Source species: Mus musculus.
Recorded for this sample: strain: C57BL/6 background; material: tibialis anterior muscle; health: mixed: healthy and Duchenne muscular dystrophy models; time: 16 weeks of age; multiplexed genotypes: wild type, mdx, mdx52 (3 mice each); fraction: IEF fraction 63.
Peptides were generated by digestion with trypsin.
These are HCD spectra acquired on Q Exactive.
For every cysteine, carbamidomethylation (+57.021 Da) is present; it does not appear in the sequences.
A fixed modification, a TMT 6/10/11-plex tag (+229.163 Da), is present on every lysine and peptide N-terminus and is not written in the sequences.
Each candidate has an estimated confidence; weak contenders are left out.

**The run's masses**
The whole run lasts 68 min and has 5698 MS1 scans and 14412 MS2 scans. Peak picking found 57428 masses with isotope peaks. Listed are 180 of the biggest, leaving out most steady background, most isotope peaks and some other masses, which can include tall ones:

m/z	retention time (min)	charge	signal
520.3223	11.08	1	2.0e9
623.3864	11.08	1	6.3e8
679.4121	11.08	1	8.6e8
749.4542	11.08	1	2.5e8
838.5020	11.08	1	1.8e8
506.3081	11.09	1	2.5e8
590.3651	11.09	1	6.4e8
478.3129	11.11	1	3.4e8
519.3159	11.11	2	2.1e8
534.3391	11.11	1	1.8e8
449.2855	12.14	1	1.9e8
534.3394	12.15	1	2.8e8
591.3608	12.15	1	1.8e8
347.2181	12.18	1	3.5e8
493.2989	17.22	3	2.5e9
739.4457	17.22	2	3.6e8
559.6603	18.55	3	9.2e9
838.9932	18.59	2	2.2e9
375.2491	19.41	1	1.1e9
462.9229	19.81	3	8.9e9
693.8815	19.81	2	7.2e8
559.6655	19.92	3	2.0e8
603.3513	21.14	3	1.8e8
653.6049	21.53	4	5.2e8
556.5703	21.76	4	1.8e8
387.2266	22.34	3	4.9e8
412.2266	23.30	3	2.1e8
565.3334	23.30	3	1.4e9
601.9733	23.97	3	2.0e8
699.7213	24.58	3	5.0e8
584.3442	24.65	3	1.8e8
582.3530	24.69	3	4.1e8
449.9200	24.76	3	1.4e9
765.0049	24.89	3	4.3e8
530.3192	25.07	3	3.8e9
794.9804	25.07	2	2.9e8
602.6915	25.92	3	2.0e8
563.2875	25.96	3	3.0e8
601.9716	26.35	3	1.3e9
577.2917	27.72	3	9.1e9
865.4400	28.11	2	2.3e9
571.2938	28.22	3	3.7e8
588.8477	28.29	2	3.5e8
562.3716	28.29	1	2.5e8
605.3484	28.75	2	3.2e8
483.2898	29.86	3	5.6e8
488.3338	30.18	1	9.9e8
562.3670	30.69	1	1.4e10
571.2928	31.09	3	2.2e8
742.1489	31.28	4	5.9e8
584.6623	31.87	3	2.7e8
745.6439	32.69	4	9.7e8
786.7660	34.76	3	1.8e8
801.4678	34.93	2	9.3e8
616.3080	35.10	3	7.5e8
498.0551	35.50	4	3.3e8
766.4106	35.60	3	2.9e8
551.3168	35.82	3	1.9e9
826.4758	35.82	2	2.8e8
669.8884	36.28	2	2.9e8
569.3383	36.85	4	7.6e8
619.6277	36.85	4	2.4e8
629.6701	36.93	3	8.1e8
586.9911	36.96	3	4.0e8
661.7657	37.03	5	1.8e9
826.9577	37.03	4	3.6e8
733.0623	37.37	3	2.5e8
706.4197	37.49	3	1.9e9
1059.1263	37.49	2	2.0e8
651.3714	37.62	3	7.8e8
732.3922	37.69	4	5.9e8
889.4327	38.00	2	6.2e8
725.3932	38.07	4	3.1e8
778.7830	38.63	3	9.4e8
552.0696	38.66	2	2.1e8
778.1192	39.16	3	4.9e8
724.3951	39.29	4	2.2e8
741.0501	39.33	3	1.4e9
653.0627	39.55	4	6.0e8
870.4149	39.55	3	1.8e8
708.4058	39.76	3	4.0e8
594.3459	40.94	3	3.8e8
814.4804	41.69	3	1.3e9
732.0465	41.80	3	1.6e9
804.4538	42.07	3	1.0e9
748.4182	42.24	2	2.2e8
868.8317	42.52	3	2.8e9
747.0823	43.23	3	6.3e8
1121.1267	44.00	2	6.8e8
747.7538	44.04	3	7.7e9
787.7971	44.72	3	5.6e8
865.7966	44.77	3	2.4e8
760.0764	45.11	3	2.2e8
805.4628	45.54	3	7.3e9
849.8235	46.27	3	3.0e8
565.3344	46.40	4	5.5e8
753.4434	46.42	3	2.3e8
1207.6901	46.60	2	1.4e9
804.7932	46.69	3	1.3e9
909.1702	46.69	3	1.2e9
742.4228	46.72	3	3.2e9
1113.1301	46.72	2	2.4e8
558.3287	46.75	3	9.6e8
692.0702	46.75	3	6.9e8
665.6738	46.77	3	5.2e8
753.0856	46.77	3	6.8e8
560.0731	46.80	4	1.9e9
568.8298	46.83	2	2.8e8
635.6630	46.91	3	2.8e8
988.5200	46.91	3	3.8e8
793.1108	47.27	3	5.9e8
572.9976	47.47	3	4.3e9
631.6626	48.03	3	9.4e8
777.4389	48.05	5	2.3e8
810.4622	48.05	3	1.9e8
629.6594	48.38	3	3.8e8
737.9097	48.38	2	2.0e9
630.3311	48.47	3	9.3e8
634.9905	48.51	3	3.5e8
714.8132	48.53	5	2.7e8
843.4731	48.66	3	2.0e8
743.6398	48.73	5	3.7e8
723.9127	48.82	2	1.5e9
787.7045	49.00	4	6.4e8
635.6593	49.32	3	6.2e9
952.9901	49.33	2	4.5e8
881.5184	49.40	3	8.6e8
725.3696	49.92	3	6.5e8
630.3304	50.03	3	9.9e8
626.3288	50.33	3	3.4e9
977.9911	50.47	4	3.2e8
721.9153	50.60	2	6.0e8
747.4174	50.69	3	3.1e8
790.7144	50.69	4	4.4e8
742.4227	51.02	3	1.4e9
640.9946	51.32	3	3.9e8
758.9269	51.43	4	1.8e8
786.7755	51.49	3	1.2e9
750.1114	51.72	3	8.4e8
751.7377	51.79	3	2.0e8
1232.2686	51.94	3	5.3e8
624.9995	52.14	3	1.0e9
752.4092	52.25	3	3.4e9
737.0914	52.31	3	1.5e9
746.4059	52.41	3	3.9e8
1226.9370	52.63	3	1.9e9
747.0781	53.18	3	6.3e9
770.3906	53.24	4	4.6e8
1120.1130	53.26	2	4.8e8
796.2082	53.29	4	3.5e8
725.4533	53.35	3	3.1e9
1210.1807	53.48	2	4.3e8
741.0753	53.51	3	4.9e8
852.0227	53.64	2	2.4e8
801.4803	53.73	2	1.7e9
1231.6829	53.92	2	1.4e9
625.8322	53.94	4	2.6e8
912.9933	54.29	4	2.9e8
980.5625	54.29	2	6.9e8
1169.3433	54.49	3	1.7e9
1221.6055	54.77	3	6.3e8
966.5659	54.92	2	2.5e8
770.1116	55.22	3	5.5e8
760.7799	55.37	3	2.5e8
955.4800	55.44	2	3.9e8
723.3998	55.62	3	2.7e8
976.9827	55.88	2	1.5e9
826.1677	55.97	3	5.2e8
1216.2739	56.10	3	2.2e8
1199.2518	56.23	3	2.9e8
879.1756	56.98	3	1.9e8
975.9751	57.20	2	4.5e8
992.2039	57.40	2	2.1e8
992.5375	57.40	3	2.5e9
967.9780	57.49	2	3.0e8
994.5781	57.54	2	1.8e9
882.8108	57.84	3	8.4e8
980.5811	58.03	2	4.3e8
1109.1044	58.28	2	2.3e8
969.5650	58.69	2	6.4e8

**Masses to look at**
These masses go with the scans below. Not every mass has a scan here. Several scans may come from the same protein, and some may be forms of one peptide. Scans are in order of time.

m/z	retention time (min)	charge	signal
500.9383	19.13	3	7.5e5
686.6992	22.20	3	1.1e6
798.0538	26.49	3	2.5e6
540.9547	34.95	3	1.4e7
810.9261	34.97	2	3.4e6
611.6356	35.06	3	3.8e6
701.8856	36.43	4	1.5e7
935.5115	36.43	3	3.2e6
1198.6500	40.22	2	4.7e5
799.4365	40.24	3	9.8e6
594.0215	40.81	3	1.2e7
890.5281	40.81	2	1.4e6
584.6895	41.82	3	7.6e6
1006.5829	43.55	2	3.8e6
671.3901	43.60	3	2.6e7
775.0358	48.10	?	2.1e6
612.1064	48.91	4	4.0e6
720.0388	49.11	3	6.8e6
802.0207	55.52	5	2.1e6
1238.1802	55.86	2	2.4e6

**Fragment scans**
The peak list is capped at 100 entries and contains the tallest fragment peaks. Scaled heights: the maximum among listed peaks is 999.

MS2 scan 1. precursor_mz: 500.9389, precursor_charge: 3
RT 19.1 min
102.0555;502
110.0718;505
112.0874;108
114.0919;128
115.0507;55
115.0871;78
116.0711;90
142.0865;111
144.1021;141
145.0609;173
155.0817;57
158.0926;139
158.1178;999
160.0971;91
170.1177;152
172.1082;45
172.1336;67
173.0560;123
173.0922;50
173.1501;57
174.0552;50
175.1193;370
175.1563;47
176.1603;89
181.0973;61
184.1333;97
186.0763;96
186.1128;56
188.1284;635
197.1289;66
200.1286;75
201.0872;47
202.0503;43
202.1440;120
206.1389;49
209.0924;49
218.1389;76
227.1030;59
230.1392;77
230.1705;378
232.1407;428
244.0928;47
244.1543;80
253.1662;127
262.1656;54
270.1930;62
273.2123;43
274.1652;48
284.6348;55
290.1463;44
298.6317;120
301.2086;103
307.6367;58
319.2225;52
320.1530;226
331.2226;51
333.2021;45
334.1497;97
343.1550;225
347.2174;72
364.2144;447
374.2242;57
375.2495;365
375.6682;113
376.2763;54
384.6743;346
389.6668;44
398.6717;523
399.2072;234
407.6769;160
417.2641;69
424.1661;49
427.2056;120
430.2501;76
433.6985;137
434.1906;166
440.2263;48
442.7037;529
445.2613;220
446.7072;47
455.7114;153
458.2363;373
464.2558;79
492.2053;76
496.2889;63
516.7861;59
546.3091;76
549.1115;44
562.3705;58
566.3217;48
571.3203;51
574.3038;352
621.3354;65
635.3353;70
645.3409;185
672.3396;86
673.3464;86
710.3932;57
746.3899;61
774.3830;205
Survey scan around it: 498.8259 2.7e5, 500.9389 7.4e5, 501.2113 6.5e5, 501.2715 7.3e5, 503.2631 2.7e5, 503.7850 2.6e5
Peptide: SGAEAELRPEGR, high
Protein: Serine/threonine-protein kinase MRCK gamma (Cdc42bpg, Q80UW5)
Peaks accounted for: {"175.1193": "y1", "232.1407": "y2", "181.0973": "y3++", "458.2363": "y4", "364.2144": "y6++", "464.2558": "y8++", "374.2242": "b2", "445.2613": "b3", "574.3038": "b4", "645.3409": "b5", "774.3830": "b6", "635.3353": "b10++", "158.0926": "y1-NH3", "440.2263": "y4-H2O", "710.3932": "y6-NH3", "417.2641": "a3", "546.3091": "a4", "746.3899": "a6", "496.2889": "ELRP internal", "102.0555": "Imm-E", "112.0874": "Imm-R-NH3", "230.1705": "intact tag"}

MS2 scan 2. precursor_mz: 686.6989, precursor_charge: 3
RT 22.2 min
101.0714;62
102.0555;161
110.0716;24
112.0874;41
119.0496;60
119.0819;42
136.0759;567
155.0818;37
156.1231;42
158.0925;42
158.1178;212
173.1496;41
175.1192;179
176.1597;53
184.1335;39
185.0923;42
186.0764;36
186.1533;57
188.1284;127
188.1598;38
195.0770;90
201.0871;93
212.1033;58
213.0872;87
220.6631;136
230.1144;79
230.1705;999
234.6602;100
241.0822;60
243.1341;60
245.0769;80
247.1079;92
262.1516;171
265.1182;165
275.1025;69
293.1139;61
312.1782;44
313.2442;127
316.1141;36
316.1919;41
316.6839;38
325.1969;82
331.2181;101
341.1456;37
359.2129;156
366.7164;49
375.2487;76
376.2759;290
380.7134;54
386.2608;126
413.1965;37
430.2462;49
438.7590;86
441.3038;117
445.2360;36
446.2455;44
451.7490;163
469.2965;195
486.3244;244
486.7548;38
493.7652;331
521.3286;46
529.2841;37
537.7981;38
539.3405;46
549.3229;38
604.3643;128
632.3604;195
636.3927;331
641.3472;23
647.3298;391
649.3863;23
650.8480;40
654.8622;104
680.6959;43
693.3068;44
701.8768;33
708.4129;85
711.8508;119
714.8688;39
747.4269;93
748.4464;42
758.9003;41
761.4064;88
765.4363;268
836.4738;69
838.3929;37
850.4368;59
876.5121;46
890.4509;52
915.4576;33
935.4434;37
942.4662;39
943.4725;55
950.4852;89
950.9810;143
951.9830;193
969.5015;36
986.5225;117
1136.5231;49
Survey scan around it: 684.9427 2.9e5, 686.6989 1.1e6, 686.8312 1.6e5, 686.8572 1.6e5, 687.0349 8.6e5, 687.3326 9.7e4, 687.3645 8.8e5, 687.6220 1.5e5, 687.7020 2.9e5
Peptide: ESCSQKDEPYK, high
Protein: Sodium/myo-inositol cotransporter (Slc5a3, Q9JKZ2)
Peaks accounted for: {"376.2759": "y1", "539.3405": "y2", "636.3927": "y3", "765.4363": "y4", "850.4368": "y10++", "359.2129": "b1", "446.2455": "b2", "693.3068": "b4", "647.3298": "b7++", "711.8508": "b8++", "521.3286": "y2-H2O", "747.4269": "y4-H2O", "331.2181": "a1", "680.6959": "precursor-H2O+++", "101.0714": "Imm-Q", "102.0555": "Imm-E", "136.0759": "Imm-Y", "230.1705": "intact tag"}

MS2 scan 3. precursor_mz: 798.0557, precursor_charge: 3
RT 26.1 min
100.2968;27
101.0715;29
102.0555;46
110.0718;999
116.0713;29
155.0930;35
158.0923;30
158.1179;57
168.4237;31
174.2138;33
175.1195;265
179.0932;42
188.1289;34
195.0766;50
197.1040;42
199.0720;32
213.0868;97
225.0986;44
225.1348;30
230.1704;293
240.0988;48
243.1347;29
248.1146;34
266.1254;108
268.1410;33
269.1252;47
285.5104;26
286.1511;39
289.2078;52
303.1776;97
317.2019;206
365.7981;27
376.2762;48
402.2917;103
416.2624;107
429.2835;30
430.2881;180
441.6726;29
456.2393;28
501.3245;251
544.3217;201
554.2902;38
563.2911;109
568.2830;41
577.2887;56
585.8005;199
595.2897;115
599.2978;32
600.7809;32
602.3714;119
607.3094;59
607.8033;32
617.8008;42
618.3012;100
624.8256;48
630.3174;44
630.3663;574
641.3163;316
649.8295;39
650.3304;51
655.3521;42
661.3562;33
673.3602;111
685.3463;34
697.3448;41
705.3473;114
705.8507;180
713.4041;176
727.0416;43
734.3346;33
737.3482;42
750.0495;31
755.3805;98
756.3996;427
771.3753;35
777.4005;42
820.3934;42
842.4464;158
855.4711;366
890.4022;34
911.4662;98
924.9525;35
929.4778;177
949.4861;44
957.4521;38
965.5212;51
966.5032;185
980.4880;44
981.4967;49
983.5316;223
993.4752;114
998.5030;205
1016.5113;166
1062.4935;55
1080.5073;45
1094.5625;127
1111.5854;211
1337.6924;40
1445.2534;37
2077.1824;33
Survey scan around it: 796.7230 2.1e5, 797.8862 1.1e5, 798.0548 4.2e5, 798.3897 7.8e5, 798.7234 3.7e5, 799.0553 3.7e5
Peptide: SLAEM[Oxidation]ESSHQQVM[Oxidation]EQLQR, high
Protein: TRIO and F-actin-binding protein (Triobp, Q99KW3)
Peaks accounted for: {"175.1195": "y1", "303.1776": "y2", "416.2624": "y3", "544.3217": "y4", "673.3602": "y5", "820.3934": "y6", "317.2019": "b1", "430.2881": "b2", "501.3245": "b3", "630.3663": "b4", "777.4005": "b5", "993.4752": "b7", "1080.5073": "b8", "737.3482": "b11++", "158.0923": "y1-NH3", "286.1511": "y2-NH3", "655.3521": "y5-H2O", "756.3996": "y6-CH4SO", "855.4711": "y7-CH4SO", "983.5316": "y8-CH4SO", "1111.5854": "y9-CH4SO", "713.4041": "b5-CH4SO", "842.4464": "b6-CH4SO", "929.4778": "b7-CH4SO", "1016.5113": "b8-CH4SO", "1062.4935": "b8-H2O", "289.2078": "a1", "402.2917": "a2", "602.3714": "a4", "101.0715": "Imm-Q", "102.0555": "Imm-E", "110.0718": "Imm-H", "230.1704": "intact tag"}

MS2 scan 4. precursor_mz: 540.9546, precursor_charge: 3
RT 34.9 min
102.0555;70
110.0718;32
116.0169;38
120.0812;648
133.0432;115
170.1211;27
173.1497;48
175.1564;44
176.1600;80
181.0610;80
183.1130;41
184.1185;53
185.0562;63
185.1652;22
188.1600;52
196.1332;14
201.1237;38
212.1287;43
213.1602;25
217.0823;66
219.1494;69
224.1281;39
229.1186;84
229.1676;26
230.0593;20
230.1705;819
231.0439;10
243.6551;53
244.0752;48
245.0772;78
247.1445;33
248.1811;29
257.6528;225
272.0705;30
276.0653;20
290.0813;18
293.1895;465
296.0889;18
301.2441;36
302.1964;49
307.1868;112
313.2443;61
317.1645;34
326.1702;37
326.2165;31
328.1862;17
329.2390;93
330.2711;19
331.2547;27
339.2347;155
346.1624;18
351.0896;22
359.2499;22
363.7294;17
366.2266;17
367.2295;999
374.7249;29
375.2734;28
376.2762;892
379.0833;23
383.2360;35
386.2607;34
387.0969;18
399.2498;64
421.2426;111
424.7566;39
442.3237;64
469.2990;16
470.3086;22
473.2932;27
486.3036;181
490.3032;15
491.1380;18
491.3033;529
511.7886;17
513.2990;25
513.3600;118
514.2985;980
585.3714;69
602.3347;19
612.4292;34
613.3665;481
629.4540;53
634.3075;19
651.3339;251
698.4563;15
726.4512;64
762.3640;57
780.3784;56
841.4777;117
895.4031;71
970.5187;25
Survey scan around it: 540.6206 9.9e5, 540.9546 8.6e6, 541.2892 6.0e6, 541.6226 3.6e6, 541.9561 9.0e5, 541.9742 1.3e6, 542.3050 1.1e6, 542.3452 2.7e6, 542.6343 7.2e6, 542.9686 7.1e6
Peptide: HFVLDECDK, high
Protein: ATP-dependent RNA helicase DDX39A (Ddx39a, Q8VDW0)
Peaks accounted for: {"376.2762": "y1", "491.3033": "y2", "651.3339": "y3", "326.1702": "y3++", "780.3784": "y4", "895.4031": "y5", "367.2295": "b1", "184.1185": "b1++", "514.2985": "b2", "257.6528": "b2++", "613.3665": "b3", "307.1868": "b3++", "726.4512": "b4", "363.7294": "b4++", "841.4777": "b5", "421.2426": "b5++", "970.5187": "b6", "359.2499": "y1-NH3", "473.2932": "y2-H2O", "634.3075": "y3-NH3", "317.1645": "y3-H2O++", "762.3640": "y4-H2O", "339.2347": "a1", "486.3036": "a2", "585.3714": "a3", "698.4563": "a4", "185.1652": "VL-CO internal", "201.1237": "LD-CO internal", "213.1602": "VL internal", "217.0823": "DE-CO internal", "219.1494": "FV-CO internal", "229.1186": "LD internal", "245.0772": "DE internal", "247.1445": "FV internal", "272.0705": "EC-H2O internal", "276.0653": "CD internal", "290.0813": "EC internal", "328.1862": "VLD internal", "102.0555": "Imm-E", "110.0718": "Imm-H", "120.0812": "Imm-F", "133.0432": "Imm-C(cam)", "230.1705": "intact tag"}

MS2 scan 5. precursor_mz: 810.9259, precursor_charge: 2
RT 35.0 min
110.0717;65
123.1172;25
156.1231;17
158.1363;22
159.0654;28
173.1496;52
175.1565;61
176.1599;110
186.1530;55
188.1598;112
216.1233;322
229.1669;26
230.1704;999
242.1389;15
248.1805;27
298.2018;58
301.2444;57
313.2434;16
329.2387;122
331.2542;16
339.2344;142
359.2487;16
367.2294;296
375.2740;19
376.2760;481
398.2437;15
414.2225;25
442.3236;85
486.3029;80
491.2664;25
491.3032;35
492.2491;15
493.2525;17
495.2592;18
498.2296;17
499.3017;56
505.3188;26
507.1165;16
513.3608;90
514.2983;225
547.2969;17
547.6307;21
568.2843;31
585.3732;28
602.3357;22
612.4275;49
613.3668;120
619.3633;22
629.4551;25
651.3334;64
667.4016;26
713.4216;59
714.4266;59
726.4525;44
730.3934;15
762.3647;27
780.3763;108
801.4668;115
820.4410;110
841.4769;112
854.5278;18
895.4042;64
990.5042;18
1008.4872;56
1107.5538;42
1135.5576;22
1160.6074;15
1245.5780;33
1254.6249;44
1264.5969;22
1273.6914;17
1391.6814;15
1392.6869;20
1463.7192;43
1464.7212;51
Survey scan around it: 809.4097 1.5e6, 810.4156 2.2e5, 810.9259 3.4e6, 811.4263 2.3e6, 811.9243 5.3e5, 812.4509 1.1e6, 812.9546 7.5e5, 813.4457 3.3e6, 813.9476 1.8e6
Same neutral mass as scan 4, at another charge and at about the same time. Shared peaks include scan 4's b3, b4, b5, y1, y2, y3, y4 and y5.
Peptide: HFVLDECDK, high
Protein: ATP-dependent RNA helicase DDX39A (Ddx39a, Q8VDW0)
Peaks accounted for: {"376.2760": "y1", "491.3032": "y2", "651.3334": "y3", "780.3763": "y4", "895.4042": "y5", "1008.4872": "y6", "1107.5538": "y7", "1254.6249": "y8", "367.2294": "b1", "514.2983": "b2", "613.3668": "b3", "726.4525": "b4", "841.4769": "b5", "1245.5780": "b8", "359.2487": "y1-NH3", "762.3647": "y4-H2O", "339.2344": "a1", "486.3029": "a2", "585.3732": "a3", "110.0717": "Imm-H", "230.1704": "intact tag"}

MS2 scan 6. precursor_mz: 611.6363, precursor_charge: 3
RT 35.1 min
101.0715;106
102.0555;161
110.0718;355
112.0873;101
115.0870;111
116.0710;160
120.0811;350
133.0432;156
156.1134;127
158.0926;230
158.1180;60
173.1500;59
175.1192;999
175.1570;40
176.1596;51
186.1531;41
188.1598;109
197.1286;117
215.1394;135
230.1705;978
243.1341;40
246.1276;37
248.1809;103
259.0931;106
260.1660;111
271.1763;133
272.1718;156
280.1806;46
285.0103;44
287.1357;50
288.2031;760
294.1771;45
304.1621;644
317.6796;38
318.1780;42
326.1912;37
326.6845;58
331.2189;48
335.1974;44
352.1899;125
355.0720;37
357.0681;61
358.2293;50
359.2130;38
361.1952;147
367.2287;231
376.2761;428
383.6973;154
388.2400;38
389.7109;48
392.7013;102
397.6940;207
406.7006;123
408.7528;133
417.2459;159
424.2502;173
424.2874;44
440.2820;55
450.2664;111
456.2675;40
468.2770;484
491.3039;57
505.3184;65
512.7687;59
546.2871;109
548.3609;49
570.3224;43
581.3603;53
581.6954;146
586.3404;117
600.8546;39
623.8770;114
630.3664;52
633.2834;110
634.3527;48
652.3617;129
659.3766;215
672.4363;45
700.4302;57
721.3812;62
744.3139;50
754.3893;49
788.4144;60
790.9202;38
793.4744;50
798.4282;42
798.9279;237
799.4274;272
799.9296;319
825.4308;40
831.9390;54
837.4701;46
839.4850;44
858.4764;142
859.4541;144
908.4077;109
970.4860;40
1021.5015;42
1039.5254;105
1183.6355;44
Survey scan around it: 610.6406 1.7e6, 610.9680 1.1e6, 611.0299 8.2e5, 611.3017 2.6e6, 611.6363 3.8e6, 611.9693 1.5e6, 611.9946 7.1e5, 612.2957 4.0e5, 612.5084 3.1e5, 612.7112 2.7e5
Peptide: HTPSCLFQDVDER, fairly high
Protein: Period circadian protein homolog 1 (Per1, O35973)
Peaks accounted for: {"175.1192": "y1", "304.1621": "y2", "633.2834": "y5", "908.4077": "y7", "1021.5015": "y8", "367.2287": "b1", "468.2770": "b2", "652.3617": "b4", "326.6845": "b4++", "406.7006": "b5++", "158.0926": "y1-NH3", "287.1357": "y2-NH3", "744.3139": "y6-NH3", "450.2664": "b2-H2O", "634.3527": "b4-H2O", "317.6796": "b4-H2O++", "397.6940": "b5-H2O++", "440.2820": "a2", "101.0715": "Imm-Q", "102.0555": "Imm-E", "110.0718": "Imm-H", "112.0873": "Imm-R-NH3", "120.0811": "Imm-F", "133.0432": "Imm-C(cam)", "230.1705": "intact tag"}

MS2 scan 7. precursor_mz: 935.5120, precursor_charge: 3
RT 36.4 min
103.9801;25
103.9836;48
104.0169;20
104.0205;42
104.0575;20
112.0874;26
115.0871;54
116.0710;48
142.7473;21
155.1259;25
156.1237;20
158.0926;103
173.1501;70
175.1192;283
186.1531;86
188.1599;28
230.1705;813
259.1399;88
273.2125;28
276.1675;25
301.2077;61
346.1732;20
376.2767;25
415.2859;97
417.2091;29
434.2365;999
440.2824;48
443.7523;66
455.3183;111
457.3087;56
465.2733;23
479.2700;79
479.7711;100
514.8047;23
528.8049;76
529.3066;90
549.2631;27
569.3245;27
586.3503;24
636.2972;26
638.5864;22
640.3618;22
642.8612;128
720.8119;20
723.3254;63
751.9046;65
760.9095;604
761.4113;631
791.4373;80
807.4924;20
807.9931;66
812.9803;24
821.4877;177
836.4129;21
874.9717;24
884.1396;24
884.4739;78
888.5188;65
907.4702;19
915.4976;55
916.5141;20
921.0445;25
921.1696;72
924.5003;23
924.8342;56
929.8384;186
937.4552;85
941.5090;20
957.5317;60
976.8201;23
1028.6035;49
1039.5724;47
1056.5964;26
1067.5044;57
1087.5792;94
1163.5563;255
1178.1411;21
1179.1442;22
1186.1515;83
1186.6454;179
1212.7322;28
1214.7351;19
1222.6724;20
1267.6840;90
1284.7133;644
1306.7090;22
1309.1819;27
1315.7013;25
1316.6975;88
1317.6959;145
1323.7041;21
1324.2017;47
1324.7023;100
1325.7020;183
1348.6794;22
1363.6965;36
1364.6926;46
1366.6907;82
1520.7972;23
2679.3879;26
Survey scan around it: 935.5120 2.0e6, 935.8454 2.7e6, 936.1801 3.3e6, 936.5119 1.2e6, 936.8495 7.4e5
Peptide: AREATQAVLDKPETLSSDASTR, high
Protein: Very long-chain specific acyl-CoA dehydrogenase, mitochondrial (Acadvl, P50544)
Peaks accounted for: {"175.1192": "y1", "276.1675": "y2", "434.2365": "y4", "549.2631": "y5", "636.2972": "y6", "723.3254": "y7", "836.4129": "y8", "937.4552": "y9", "1163.5563": "y11", "760.9095": "y12++", "874.9717": "y14++", "924.5003": "y15++", "301.2077": "b1", "457.3087": "b2", "586.3503": "b3", "443.7523": "b6++", "957.5317": "b7", "479.2700": "b7++", "1056.5964": "b8", "528.8049": "b8++", "1284.7133": "b10", "642.8612": "b10++", "821.4877": "b11++", "1186.1515": "b18++", "1315.7013": "b21++", "158.0926": "y1-NH3", "259.1399": "y2-NH3", "346.1732": "y3-NH3", "417.2091": "y4-NH3", "751.9046": "y12-H2O++", "915.4976": "y15-H2O++", "440.2824": "b2-NH3", "569.3245": "b3-NH3", "640.3618": "b4-NH3", "1039.5724": "b8-NH3", "1267.6840": "b10-NH3", "812.9803": "b11-NH3++", "1306.7090": "b21-H2O++", "273.2125": "a1", "1028.6035": "a8", "929.8384": "precursor-NH3+++", "455.3183": "KP internal", "112.0874": "Imm-R-NH3", "230.1705": "intact tag", "529.3066": "b8++ M+1", "761.4113": "y12++ M+1", "1186.6454": "b18++ M+1"}

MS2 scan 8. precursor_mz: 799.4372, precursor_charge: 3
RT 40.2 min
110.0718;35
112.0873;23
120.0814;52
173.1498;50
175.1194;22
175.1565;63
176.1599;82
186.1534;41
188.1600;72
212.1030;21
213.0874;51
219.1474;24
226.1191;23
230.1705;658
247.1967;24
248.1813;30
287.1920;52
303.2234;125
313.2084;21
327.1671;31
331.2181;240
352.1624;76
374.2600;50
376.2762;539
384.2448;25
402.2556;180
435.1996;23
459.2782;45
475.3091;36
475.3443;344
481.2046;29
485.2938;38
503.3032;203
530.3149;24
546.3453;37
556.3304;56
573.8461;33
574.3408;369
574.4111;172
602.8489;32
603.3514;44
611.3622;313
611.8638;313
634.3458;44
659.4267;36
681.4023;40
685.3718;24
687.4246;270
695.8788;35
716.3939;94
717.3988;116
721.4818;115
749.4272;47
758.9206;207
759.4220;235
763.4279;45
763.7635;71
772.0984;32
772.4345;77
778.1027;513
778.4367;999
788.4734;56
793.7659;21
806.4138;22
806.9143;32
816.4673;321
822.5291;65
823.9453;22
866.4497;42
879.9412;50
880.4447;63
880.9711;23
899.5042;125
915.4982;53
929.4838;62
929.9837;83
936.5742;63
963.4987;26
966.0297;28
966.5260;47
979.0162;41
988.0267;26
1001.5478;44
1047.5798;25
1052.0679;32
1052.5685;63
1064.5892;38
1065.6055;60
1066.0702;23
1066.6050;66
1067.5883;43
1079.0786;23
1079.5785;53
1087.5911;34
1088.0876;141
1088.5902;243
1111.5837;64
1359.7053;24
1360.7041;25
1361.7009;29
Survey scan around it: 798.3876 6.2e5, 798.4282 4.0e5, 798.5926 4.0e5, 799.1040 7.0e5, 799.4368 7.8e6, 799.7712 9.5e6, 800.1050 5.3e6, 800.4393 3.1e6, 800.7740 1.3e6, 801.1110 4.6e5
Peptide: TATALEM[Oxidation]PDRENTFVVK, high
Protein: SH2B adapter protein 1 (Sh2b1, Q91ZM2)
Peaks accounted for: {"376.2762": "y1", "475.3443": "y2", "574.4111": "y3", "721.4818": "y4", "822.5291": "y5", "936.5742": "y6", "1065.6055": "y7", "611.3622": "y8++", "717.3988": "y10++", "331.2181": "b1", "402.2556": "b2", "503.3032": "b3", "574.3408": "b4", "687.4246": "b5", "816.4673": "b6", "963.4987": "b7", "602.8489": "y8-NH3++", "384.2448": "b2-H2O", "485.2938": "b3-H2O", "556.3304": "b4-H2O", "899.5042": "b7-CH4SO", "1111.5837": "b9-CH4SO", "303.2234": "a1", "374.2600": "a2", "475.3091": "a3", "546.3453": "a4", "659.4267": "a5", "788.4734": "a6", "778.1027": "precursor-CH4SO+++", "793.7659": "precursor-NH3+++", "112.0873": "Imm-R-NH3", "120.0814": "Imm-F", "230.1705": "intact tag", "603.3514": "y8-NH3++ M+1", "611.8638": "y8++ M+1", "778.4367": "precursor-CH4SO+++ M+1", "1066.6050": "y7 M+1"}

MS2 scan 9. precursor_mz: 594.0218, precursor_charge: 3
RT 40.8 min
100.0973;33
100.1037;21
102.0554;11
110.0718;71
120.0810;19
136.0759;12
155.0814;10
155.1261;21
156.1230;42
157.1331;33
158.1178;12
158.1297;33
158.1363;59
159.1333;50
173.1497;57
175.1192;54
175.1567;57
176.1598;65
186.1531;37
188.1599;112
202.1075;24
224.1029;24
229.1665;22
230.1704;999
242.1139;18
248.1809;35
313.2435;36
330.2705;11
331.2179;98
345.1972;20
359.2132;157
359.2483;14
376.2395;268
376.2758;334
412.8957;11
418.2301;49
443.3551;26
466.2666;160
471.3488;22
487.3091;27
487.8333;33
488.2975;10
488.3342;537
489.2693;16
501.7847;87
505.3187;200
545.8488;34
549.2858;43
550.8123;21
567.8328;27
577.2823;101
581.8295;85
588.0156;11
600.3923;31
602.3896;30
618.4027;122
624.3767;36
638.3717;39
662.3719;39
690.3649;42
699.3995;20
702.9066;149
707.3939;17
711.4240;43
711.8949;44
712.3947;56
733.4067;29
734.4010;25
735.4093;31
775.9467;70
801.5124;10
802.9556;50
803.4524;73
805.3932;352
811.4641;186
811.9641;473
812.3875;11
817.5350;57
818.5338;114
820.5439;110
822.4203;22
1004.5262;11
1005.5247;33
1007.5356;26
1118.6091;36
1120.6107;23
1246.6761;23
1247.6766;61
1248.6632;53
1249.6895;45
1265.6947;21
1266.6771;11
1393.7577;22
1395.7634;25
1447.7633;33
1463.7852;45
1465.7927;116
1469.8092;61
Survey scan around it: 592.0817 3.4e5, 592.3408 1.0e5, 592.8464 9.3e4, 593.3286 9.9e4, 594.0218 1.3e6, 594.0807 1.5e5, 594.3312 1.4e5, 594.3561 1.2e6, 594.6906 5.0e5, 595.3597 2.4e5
Peptide: EW[Dioxidation]LDKIEK, fairly high
Protein: Spectrin beta chain, non-erythrocytic 1 (Sptbn1, Q62261)
Peaks accounted for: {"376.2758": "y1", "505.3187": "y2", "618.4027": "y3", "488.3342": "y4++", "545.8488": "y5++", "602.3896": "y6++", "711.4240": "y7++", "359.2132": "b1", "577.2823": "b2", "690.3649": "b3", "805.3932": "b4", "581.8295": "b5++", "638.3717": "b6++", "359.2483": "y1-NH3", "487.3091": "y2-H2O", "488.2975": "y2-NH3", "600.3923": "y3-H2O", "702.9066": "y7-NH3++", "331.2179": "a1", "549.2858": "a2", "662.3719": "a3", "588.0156": "precursor-H2O+++", "102.0554": "Imm-E", "230.1704": "intact tag"}

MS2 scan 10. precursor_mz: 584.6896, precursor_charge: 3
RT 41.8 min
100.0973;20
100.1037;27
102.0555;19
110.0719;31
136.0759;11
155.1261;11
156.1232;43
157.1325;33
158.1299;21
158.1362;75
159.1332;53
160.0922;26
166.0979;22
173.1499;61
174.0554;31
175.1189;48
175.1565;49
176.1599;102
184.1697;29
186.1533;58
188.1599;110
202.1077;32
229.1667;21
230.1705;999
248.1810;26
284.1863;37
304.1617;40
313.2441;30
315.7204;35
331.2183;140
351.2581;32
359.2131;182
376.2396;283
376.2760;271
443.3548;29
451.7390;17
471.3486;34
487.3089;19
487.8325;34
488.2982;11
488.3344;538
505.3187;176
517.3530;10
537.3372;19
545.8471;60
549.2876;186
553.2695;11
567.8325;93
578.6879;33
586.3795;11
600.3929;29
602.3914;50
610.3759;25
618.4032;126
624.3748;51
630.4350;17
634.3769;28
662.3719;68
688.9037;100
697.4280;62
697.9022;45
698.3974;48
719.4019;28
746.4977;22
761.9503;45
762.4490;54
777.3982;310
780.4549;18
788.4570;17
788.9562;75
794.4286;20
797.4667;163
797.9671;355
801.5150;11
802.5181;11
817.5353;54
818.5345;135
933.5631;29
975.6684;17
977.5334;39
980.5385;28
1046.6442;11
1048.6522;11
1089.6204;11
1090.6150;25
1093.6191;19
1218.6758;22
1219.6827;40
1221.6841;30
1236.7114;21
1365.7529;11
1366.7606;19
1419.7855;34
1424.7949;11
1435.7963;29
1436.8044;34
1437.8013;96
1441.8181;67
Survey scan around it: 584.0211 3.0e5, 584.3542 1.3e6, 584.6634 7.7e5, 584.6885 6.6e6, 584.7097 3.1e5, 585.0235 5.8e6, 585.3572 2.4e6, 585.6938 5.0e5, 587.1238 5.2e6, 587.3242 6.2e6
Relative to scan 9, the neutral mass is about 28.00 Da lighter. The peaks in common include that scan's b1, y1, y2, y3, y4++, y5++ and y6++. Moved by the same mass, divided by the ion's charge: scan 9's b2 to 549.2876, b3 to 662.3719, b4 to 777.3982, b5++ to 567.8325, b6++ to 624.3748.
Peptide: EW[Trp->Kynurenin]LDKIEK, fairly high
Protein: Spectrin beta chain, non-erythrocytic 1 (Sptbn1, Q62261)
Peaks accounted for: {"376.2760": "y1", "505.3187": "y2", "618.4032": "y3", "975.6684": "y4", "488.3344": "y4++", "545.8471": "y5++", "602.3914": "y6++", "697.4280": "y7++", "359.2131": "b1", "549.2876": "b2", "662.3719": "b3", "777.3982": "b4", "567.8325": "b5++", "624.3748": "b6++", "487.3089": "y2-H2O", "600.3929": "y3-H2O", "537.3372": "y5-NH3++", "331.2183": "a1", "634.3769": "a3", "578.6879": "precursor-H2O+++", "586.3795": "LDK internal", "102.0555": "Imm-E", "230.1705": "intact tag"}

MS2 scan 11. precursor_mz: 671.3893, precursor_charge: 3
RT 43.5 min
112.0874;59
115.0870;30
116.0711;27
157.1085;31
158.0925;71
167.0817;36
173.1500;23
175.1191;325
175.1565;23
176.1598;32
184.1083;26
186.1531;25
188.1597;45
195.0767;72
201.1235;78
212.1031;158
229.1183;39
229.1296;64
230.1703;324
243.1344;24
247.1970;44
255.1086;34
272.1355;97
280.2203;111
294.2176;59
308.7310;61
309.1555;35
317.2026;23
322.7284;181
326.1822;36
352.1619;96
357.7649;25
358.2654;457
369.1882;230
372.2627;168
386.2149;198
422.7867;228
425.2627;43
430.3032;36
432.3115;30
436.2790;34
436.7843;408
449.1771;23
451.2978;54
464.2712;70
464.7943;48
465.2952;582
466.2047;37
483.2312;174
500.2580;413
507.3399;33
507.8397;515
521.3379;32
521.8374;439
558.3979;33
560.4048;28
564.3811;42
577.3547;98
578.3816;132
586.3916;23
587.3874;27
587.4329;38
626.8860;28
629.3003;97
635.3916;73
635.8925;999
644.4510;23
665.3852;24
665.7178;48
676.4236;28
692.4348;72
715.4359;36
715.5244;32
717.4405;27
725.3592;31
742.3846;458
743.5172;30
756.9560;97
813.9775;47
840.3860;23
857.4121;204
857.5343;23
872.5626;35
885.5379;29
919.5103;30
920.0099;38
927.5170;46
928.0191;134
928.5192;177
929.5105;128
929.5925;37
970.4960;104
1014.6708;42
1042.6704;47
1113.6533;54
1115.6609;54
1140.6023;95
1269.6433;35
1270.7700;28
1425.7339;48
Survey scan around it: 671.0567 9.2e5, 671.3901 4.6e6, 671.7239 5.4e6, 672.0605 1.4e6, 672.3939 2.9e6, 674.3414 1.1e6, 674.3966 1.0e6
Peptide: KGVEGLIDIENPNR, high
Protein: 28 kDa heat- and acid-stable phosphoprotein (Pdap1, Q3UHX2)
Peaks accounted for: {"175.1191": "y1", "386.2149": "y3", "500.2580": "y4", "629.3003": "y5", "742.3846": "y6", "857.4121": "y7", "970.4960": "y8", "1140.6023": "y10", "1269.6433": "y11", "1425.7339": "y13", "587.4329": "b1", "294.2176": "b1++", "644.4510": "b2", "322.7284": "b2++", "743.5172": "b3", "372.2627": "b3++", "872.5626": "b4", "436.7843": "b4++", "465.2952": "b5++", "1042.6704": "b6", "521.8374": "b6++", "578.3816": "b7++", "1270.7700": "b8", "635.8925": "b8++", "692.4348": "b9++", "756.9560": "b10++", "813.9775": "b11++", "157.1085": "y1-H2O", "158.0925": "y1-NH3", "272.1355": "y2-NH3", "369.1882": "y3-NH3", "483.2312": "y4-NH3", "725.3592": "y6-NH3", "840.3860": "y7-NH3", "626.8860": "b8-H2O++", "715.5244": "a3", "1014.6708": "a6", "665.3852": "precursor-H2O+++", "665.7178": "precursor-NH3+++", "184.1083": "NP-CO internal", "201.1235": "VE-CO internal", "212.1031": "NP internal", "229.1183": "VE internal", "243.1344": "IE internal", "112.0874": "Imm-R-NH3", "230.1703": "intact tag"}

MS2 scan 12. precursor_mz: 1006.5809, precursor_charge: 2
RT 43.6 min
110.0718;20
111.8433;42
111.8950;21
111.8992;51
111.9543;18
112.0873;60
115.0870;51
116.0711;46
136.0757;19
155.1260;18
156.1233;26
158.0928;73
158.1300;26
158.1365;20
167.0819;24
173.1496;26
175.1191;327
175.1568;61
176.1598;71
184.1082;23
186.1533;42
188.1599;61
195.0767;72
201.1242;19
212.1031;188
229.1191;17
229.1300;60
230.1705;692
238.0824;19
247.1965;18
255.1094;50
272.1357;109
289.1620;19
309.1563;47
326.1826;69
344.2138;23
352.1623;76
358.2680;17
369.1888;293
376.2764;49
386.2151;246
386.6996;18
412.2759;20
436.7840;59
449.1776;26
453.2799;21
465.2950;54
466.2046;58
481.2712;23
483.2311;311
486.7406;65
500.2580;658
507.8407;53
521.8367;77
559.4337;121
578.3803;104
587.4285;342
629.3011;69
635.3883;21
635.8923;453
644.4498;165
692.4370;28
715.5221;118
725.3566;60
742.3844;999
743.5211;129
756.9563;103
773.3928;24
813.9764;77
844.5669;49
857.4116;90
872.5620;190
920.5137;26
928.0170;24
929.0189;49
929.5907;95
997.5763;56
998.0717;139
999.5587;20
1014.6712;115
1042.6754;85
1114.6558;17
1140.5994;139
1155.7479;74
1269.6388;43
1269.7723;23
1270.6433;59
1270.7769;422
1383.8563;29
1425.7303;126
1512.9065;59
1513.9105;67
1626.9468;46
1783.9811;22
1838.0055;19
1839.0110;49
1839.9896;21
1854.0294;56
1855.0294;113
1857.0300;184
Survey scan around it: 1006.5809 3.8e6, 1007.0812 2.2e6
Same neutral mass as scan 11, in a different charge state and at about the same time. Shared peaks include scan 11's y3, y4, y5, y6, y7, y10, y11 and y13.
Peptide: KGVEGLIDIENPNR, high
Protein: 28 kDa heat- and acid-stable phosphoprotein (Pdap1, Q3UHX2)
Peaks accounted for: {"175.1191": "y1", "289.1620": "y2", "386.2151": "y3", "500.2580": "y4", "629.3011": "y5", "742.3844": "y6", "857.4116": "y7", "1140.5994": "y10", "1269.6388": "y11", "1425.7303": "y13", "587.4285": "b1", "644.4498": "b2", "743.5211": "b3", "872.5620": "b4", "929.5907": "b5", "1042.6754": "b6", "1155.7479": "b7", "578.3803": "b7++", "1270.7769": "b8", "635.8923": "b8++", "1383.8563": "b9", "692.4370": "b9++", "1512.9065": "b10", "756.9563": "b10++", "1626.9468": "b11", "813.9764": "b11++", "158.0928": "y1-NH3", "272.1357": "y2-NH3", "369.1888": "y3-NH3", "483.2311": "y4-NH3", "725.3566": "y6-NH3", "559.4337": "a1", "715.5221": "a3", "844.5669": "a4", "1014.6712": "a6", "997.5763": "precursor-H2O++", "998.0717": "precursor-NH3++", "184.1082": "NP-CO internal", "201.1242": "VE-CO internal", "212.1031": "NP internal", "229.1191": "VE internal", "112.0873": "Imm-R-NH3", "230.1705": "intact tag", "1270.6433": "y11 M+1", "1513.9105": "b10 M+1"}

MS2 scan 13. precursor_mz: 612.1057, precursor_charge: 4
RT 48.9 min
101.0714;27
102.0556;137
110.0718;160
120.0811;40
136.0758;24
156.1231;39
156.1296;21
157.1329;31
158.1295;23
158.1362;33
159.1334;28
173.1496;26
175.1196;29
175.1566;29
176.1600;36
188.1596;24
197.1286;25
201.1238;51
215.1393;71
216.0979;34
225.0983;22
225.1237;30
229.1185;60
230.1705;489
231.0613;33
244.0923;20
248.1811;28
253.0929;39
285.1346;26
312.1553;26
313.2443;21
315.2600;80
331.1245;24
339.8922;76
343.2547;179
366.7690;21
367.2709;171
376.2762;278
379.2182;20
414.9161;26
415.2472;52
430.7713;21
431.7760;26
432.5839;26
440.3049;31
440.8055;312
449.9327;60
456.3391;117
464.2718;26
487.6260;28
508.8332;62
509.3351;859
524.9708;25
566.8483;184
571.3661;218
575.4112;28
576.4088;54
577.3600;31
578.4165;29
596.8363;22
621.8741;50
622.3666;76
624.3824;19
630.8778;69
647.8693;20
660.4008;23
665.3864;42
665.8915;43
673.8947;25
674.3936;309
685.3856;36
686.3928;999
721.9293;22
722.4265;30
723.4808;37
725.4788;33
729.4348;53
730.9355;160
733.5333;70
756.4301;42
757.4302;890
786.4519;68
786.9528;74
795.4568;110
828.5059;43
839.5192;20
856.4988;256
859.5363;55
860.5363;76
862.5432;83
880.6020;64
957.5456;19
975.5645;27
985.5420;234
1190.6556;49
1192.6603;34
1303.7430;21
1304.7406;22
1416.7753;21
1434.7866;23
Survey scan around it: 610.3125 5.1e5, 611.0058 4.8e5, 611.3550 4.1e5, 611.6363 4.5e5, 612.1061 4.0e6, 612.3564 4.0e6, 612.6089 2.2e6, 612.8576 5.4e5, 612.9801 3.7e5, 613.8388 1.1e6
Peptide: ILDDAVELSQDHFKK, high
Protein: Son of sevenless homolog 2 (Sos2, Q02384)
Peaks accounted for: {"376.2762": "y1", "733.5333": "y2", "367.2709": "y2++", "880.6020": "y3", "440.8055": "y3++", "509.3351": "y4++", "339.8922": "y4+++", "566.8483": "y5++", "630.8778": "y6++", "674.3936": "y7++", "449.9327": "y7+++", "730.9355": "y8++", "487.6260": "y8+++", "795.4568": "y9++", "343.2547": "b1", "456.3391": "b2", "571.3661": "b3", "686.3928": "b4", "757.4302": "b5", "856.4988": "b6", "985.5420": "b7", "621.8741": "y6-H2O++", "622.3666": "y6-NH3++", "665.3864": "y7-H2O++", "721.9293": "y8-H2O++", "722.4265": "y8-NH3++", "786.4519": "y9-H2O++", "315.2600": "a1", "729.4348": "a5", "828.5059": "a6", "957.5456": "a7", "201.1238": "LS internal", "216.0979": "SQ internal", "225.0983": "DH-CO internal", "229.1185": "LD internal", "231.0613": "DD internal", "244.0923": "QD internal", "253.0929": "DH internal", "285.1346": "HF internal", "331.1245": "SQD internal", "101.0714": "Imm-Q", "102.0556": "Imm-E", "110.0718": "Imm-H", "120.0811": "Imm-F", "230.1705": "intact tag", "665.8915": "y7-H2O++ M+1", "786.9528": "y9-H2O++ M+1"}

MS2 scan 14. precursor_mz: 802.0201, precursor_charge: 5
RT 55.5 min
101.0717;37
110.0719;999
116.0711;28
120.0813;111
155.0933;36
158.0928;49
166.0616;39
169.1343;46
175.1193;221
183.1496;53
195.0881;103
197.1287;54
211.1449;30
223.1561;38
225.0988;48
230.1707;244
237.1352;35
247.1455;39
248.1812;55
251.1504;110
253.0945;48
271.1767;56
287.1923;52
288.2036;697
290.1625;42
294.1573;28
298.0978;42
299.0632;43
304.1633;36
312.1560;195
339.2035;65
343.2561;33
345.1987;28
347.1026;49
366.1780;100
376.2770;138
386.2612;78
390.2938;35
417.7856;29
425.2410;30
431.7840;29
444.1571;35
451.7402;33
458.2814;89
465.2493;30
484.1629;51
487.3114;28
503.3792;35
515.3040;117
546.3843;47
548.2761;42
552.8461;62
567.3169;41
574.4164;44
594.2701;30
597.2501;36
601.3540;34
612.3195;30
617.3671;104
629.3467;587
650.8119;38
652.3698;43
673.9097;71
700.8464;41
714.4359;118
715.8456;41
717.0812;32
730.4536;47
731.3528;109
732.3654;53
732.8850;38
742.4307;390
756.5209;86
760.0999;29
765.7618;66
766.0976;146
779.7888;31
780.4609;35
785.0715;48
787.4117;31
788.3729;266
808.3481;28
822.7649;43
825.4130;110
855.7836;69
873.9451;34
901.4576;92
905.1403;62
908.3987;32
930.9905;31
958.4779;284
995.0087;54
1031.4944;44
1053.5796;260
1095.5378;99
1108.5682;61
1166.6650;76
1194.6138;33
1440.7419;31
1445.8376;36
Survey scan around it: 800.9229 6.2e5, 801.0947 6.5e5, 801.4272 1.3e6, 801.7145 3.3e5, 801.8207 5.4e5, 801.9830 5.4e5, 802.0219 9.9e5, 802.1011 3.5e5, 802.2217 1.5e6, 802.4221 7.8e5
Peptide: GVENIPVDIHCGEPLQIDHLVFVVHGIGPACDLR at M+1, high
Protein: Triacylglycerol hydrolase DDHD2 (Ddhd2, Q80Y98)
Peaks accounted for: {"175.1193": "y1", "288.2036": "y2", "731.3528": "y6", "366.1780": "y6++", "788.3729": "y7", "901.4576": "y8", "958.4779": "y9", "1095.5378": "y10", "548.2761": "y10++", "1194.6138": "y11", "1440.7419": "y13", "287.1923": "b1", "386.2612": "b2", "515.3040": "b3", "629.3467": "b4", "742.4307": "b5", "1053.5796": "b8", "1166.6650": "b9", "652.3698": "b10++", "825.4130": "b13++", "873.9451": "b14++", "1108.5682": "b18++", "785.0715": "b19+++", "822.7649": "b20+++", "855.7836": "b21+++", "158.0928": "y1-NH3", "271.1767": "y2-NH3", "612.3195": "b4-NH3", "487.3114": "a3", "601.3540": "a4", "714.4359": "a5", "169.1343": "PV-CO internal", "183.1496": "IP-CO internal", "195.0881": "HG internal", "197.1287": "PV internal", "211.1449": "IP internal", "223.1561": "IH-CO internal", "225.0988": "DH-CO internal", "237.1352": "VH internal", "247.1455": "VF internal", "251.1504": "IH internal", "253.0945": "DH internal", "294.1573": "VHG internal", "298.0978": "HC internal", "312.1560": "PVD internal", "339.2035": "PLQ internal", "347.1026": "CGE internal", "425.2410": "IPVD internal", "444.1571": "CGEP internal", "465.2493": "VDIH internal", "484.1629": "HCGE internal", "567.3169": "PLQID internal", "101.0717": "Imm-Q", "110.0719": "Imm-H", "120.0813": "Imm-F", "230.1707": "intact tag"}

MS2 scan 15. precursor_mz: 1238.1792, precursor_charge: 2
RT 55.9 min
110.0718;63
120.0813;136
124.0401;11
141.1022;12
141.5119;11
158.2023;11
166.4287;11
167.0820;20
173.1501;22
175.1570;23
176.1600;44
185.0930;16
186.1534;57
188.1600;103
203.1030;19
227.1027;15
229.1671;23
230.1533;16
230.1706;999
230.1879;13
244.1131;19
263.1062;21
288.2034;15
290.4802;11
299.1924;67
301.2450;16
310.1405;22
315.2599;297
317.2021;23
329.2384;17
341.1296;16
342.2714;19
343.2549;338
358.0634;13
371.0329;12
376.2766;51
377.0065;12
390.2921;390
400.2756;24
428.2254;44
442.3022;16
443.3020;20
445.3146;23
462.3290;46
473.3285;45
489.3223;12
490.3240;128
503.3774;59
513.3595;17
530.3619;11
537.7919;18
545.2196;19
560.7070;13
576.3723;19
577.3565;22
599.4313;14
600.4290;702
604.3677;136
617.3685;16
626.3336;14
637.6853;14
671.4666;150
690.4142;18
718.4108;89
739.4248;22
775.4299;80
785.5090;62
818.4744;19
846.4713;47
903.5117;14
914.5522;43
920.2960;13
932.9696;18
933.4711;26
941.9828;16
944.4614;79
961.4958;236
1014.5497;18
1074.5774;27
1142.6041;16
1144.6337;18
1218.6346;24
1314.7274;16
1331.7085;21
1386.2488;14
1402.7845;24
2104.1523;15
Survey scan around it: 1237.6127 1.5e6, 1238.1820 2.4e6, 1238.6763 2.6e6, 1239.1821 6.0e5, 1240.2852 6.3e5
Peptide: not identified

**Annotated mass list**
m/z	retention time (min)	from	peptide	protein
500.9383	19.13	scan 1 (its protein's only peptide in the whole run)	SGAEAELRPEGR	Cdc42bpg (rests on one peptide)
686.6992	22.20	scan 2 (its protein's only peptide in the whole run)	ESCSQKDEPYK	Slc5a3 (rests on one peptide)
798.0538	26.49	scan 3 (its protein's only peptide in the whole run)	SLAEM[Oxidation]ESSHQQVM[Oxidation]EQLQR	Triobp (rests on one peptide)
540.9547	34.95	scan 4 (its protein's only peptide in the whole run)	HFVLDECDK	Ddx39a (rests on one peptide)
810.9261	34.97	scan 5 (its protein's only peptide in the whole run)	HFVLDECDK	Ddx39a (rests on one peptide)
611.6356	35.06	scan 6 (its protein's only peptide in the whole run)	HTPSCLFQDVDER	Per1 (rests on one peptide)
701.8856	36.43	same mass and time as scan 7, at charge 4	AREATQAVLDKPETLSSDASTR	Acadvl
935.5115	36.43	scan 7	AREATQAVLDKPETLSSDASTR	Acadvl
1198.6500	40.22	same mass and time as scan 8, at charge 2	TATALEM[Oxidation]PDRENTFVVK	Sh2b1
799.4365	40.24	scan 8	TATALEM[Oxidation]PDRENTFVVK	Sh2b1
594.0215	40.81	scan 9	EW[Dioxidation]LDKIEK	Sptbn1
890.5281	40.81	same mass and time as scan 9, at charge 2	EW[Dioxidation]LDKIEK	Sptbn1
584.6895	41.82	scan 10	EW[Trp->Kynurenin]LDKIEK	Sptbn1
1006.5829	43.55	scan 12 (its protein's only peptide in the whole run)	KGVEGLIDIENPNR	Pdap1 (rests on one peptide)
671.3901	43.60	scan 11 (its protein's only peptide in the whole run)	KGVEGLIDIENPNR	Pdap1 (rests on one peptide)
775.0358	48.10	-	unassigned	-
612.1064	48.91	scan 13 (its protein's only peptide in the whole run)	ILDDAVELSQDHFKK	Sos2 (rests on one peptide)
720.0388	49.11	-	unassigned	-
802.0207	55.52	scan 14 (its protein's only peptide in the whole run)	GVENIPVDIHCGEPLQIDHLVFVVHGIGPACDLR at M+1	Ddhd2 (rests on one peptide)
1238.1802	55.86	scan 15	unassigned	-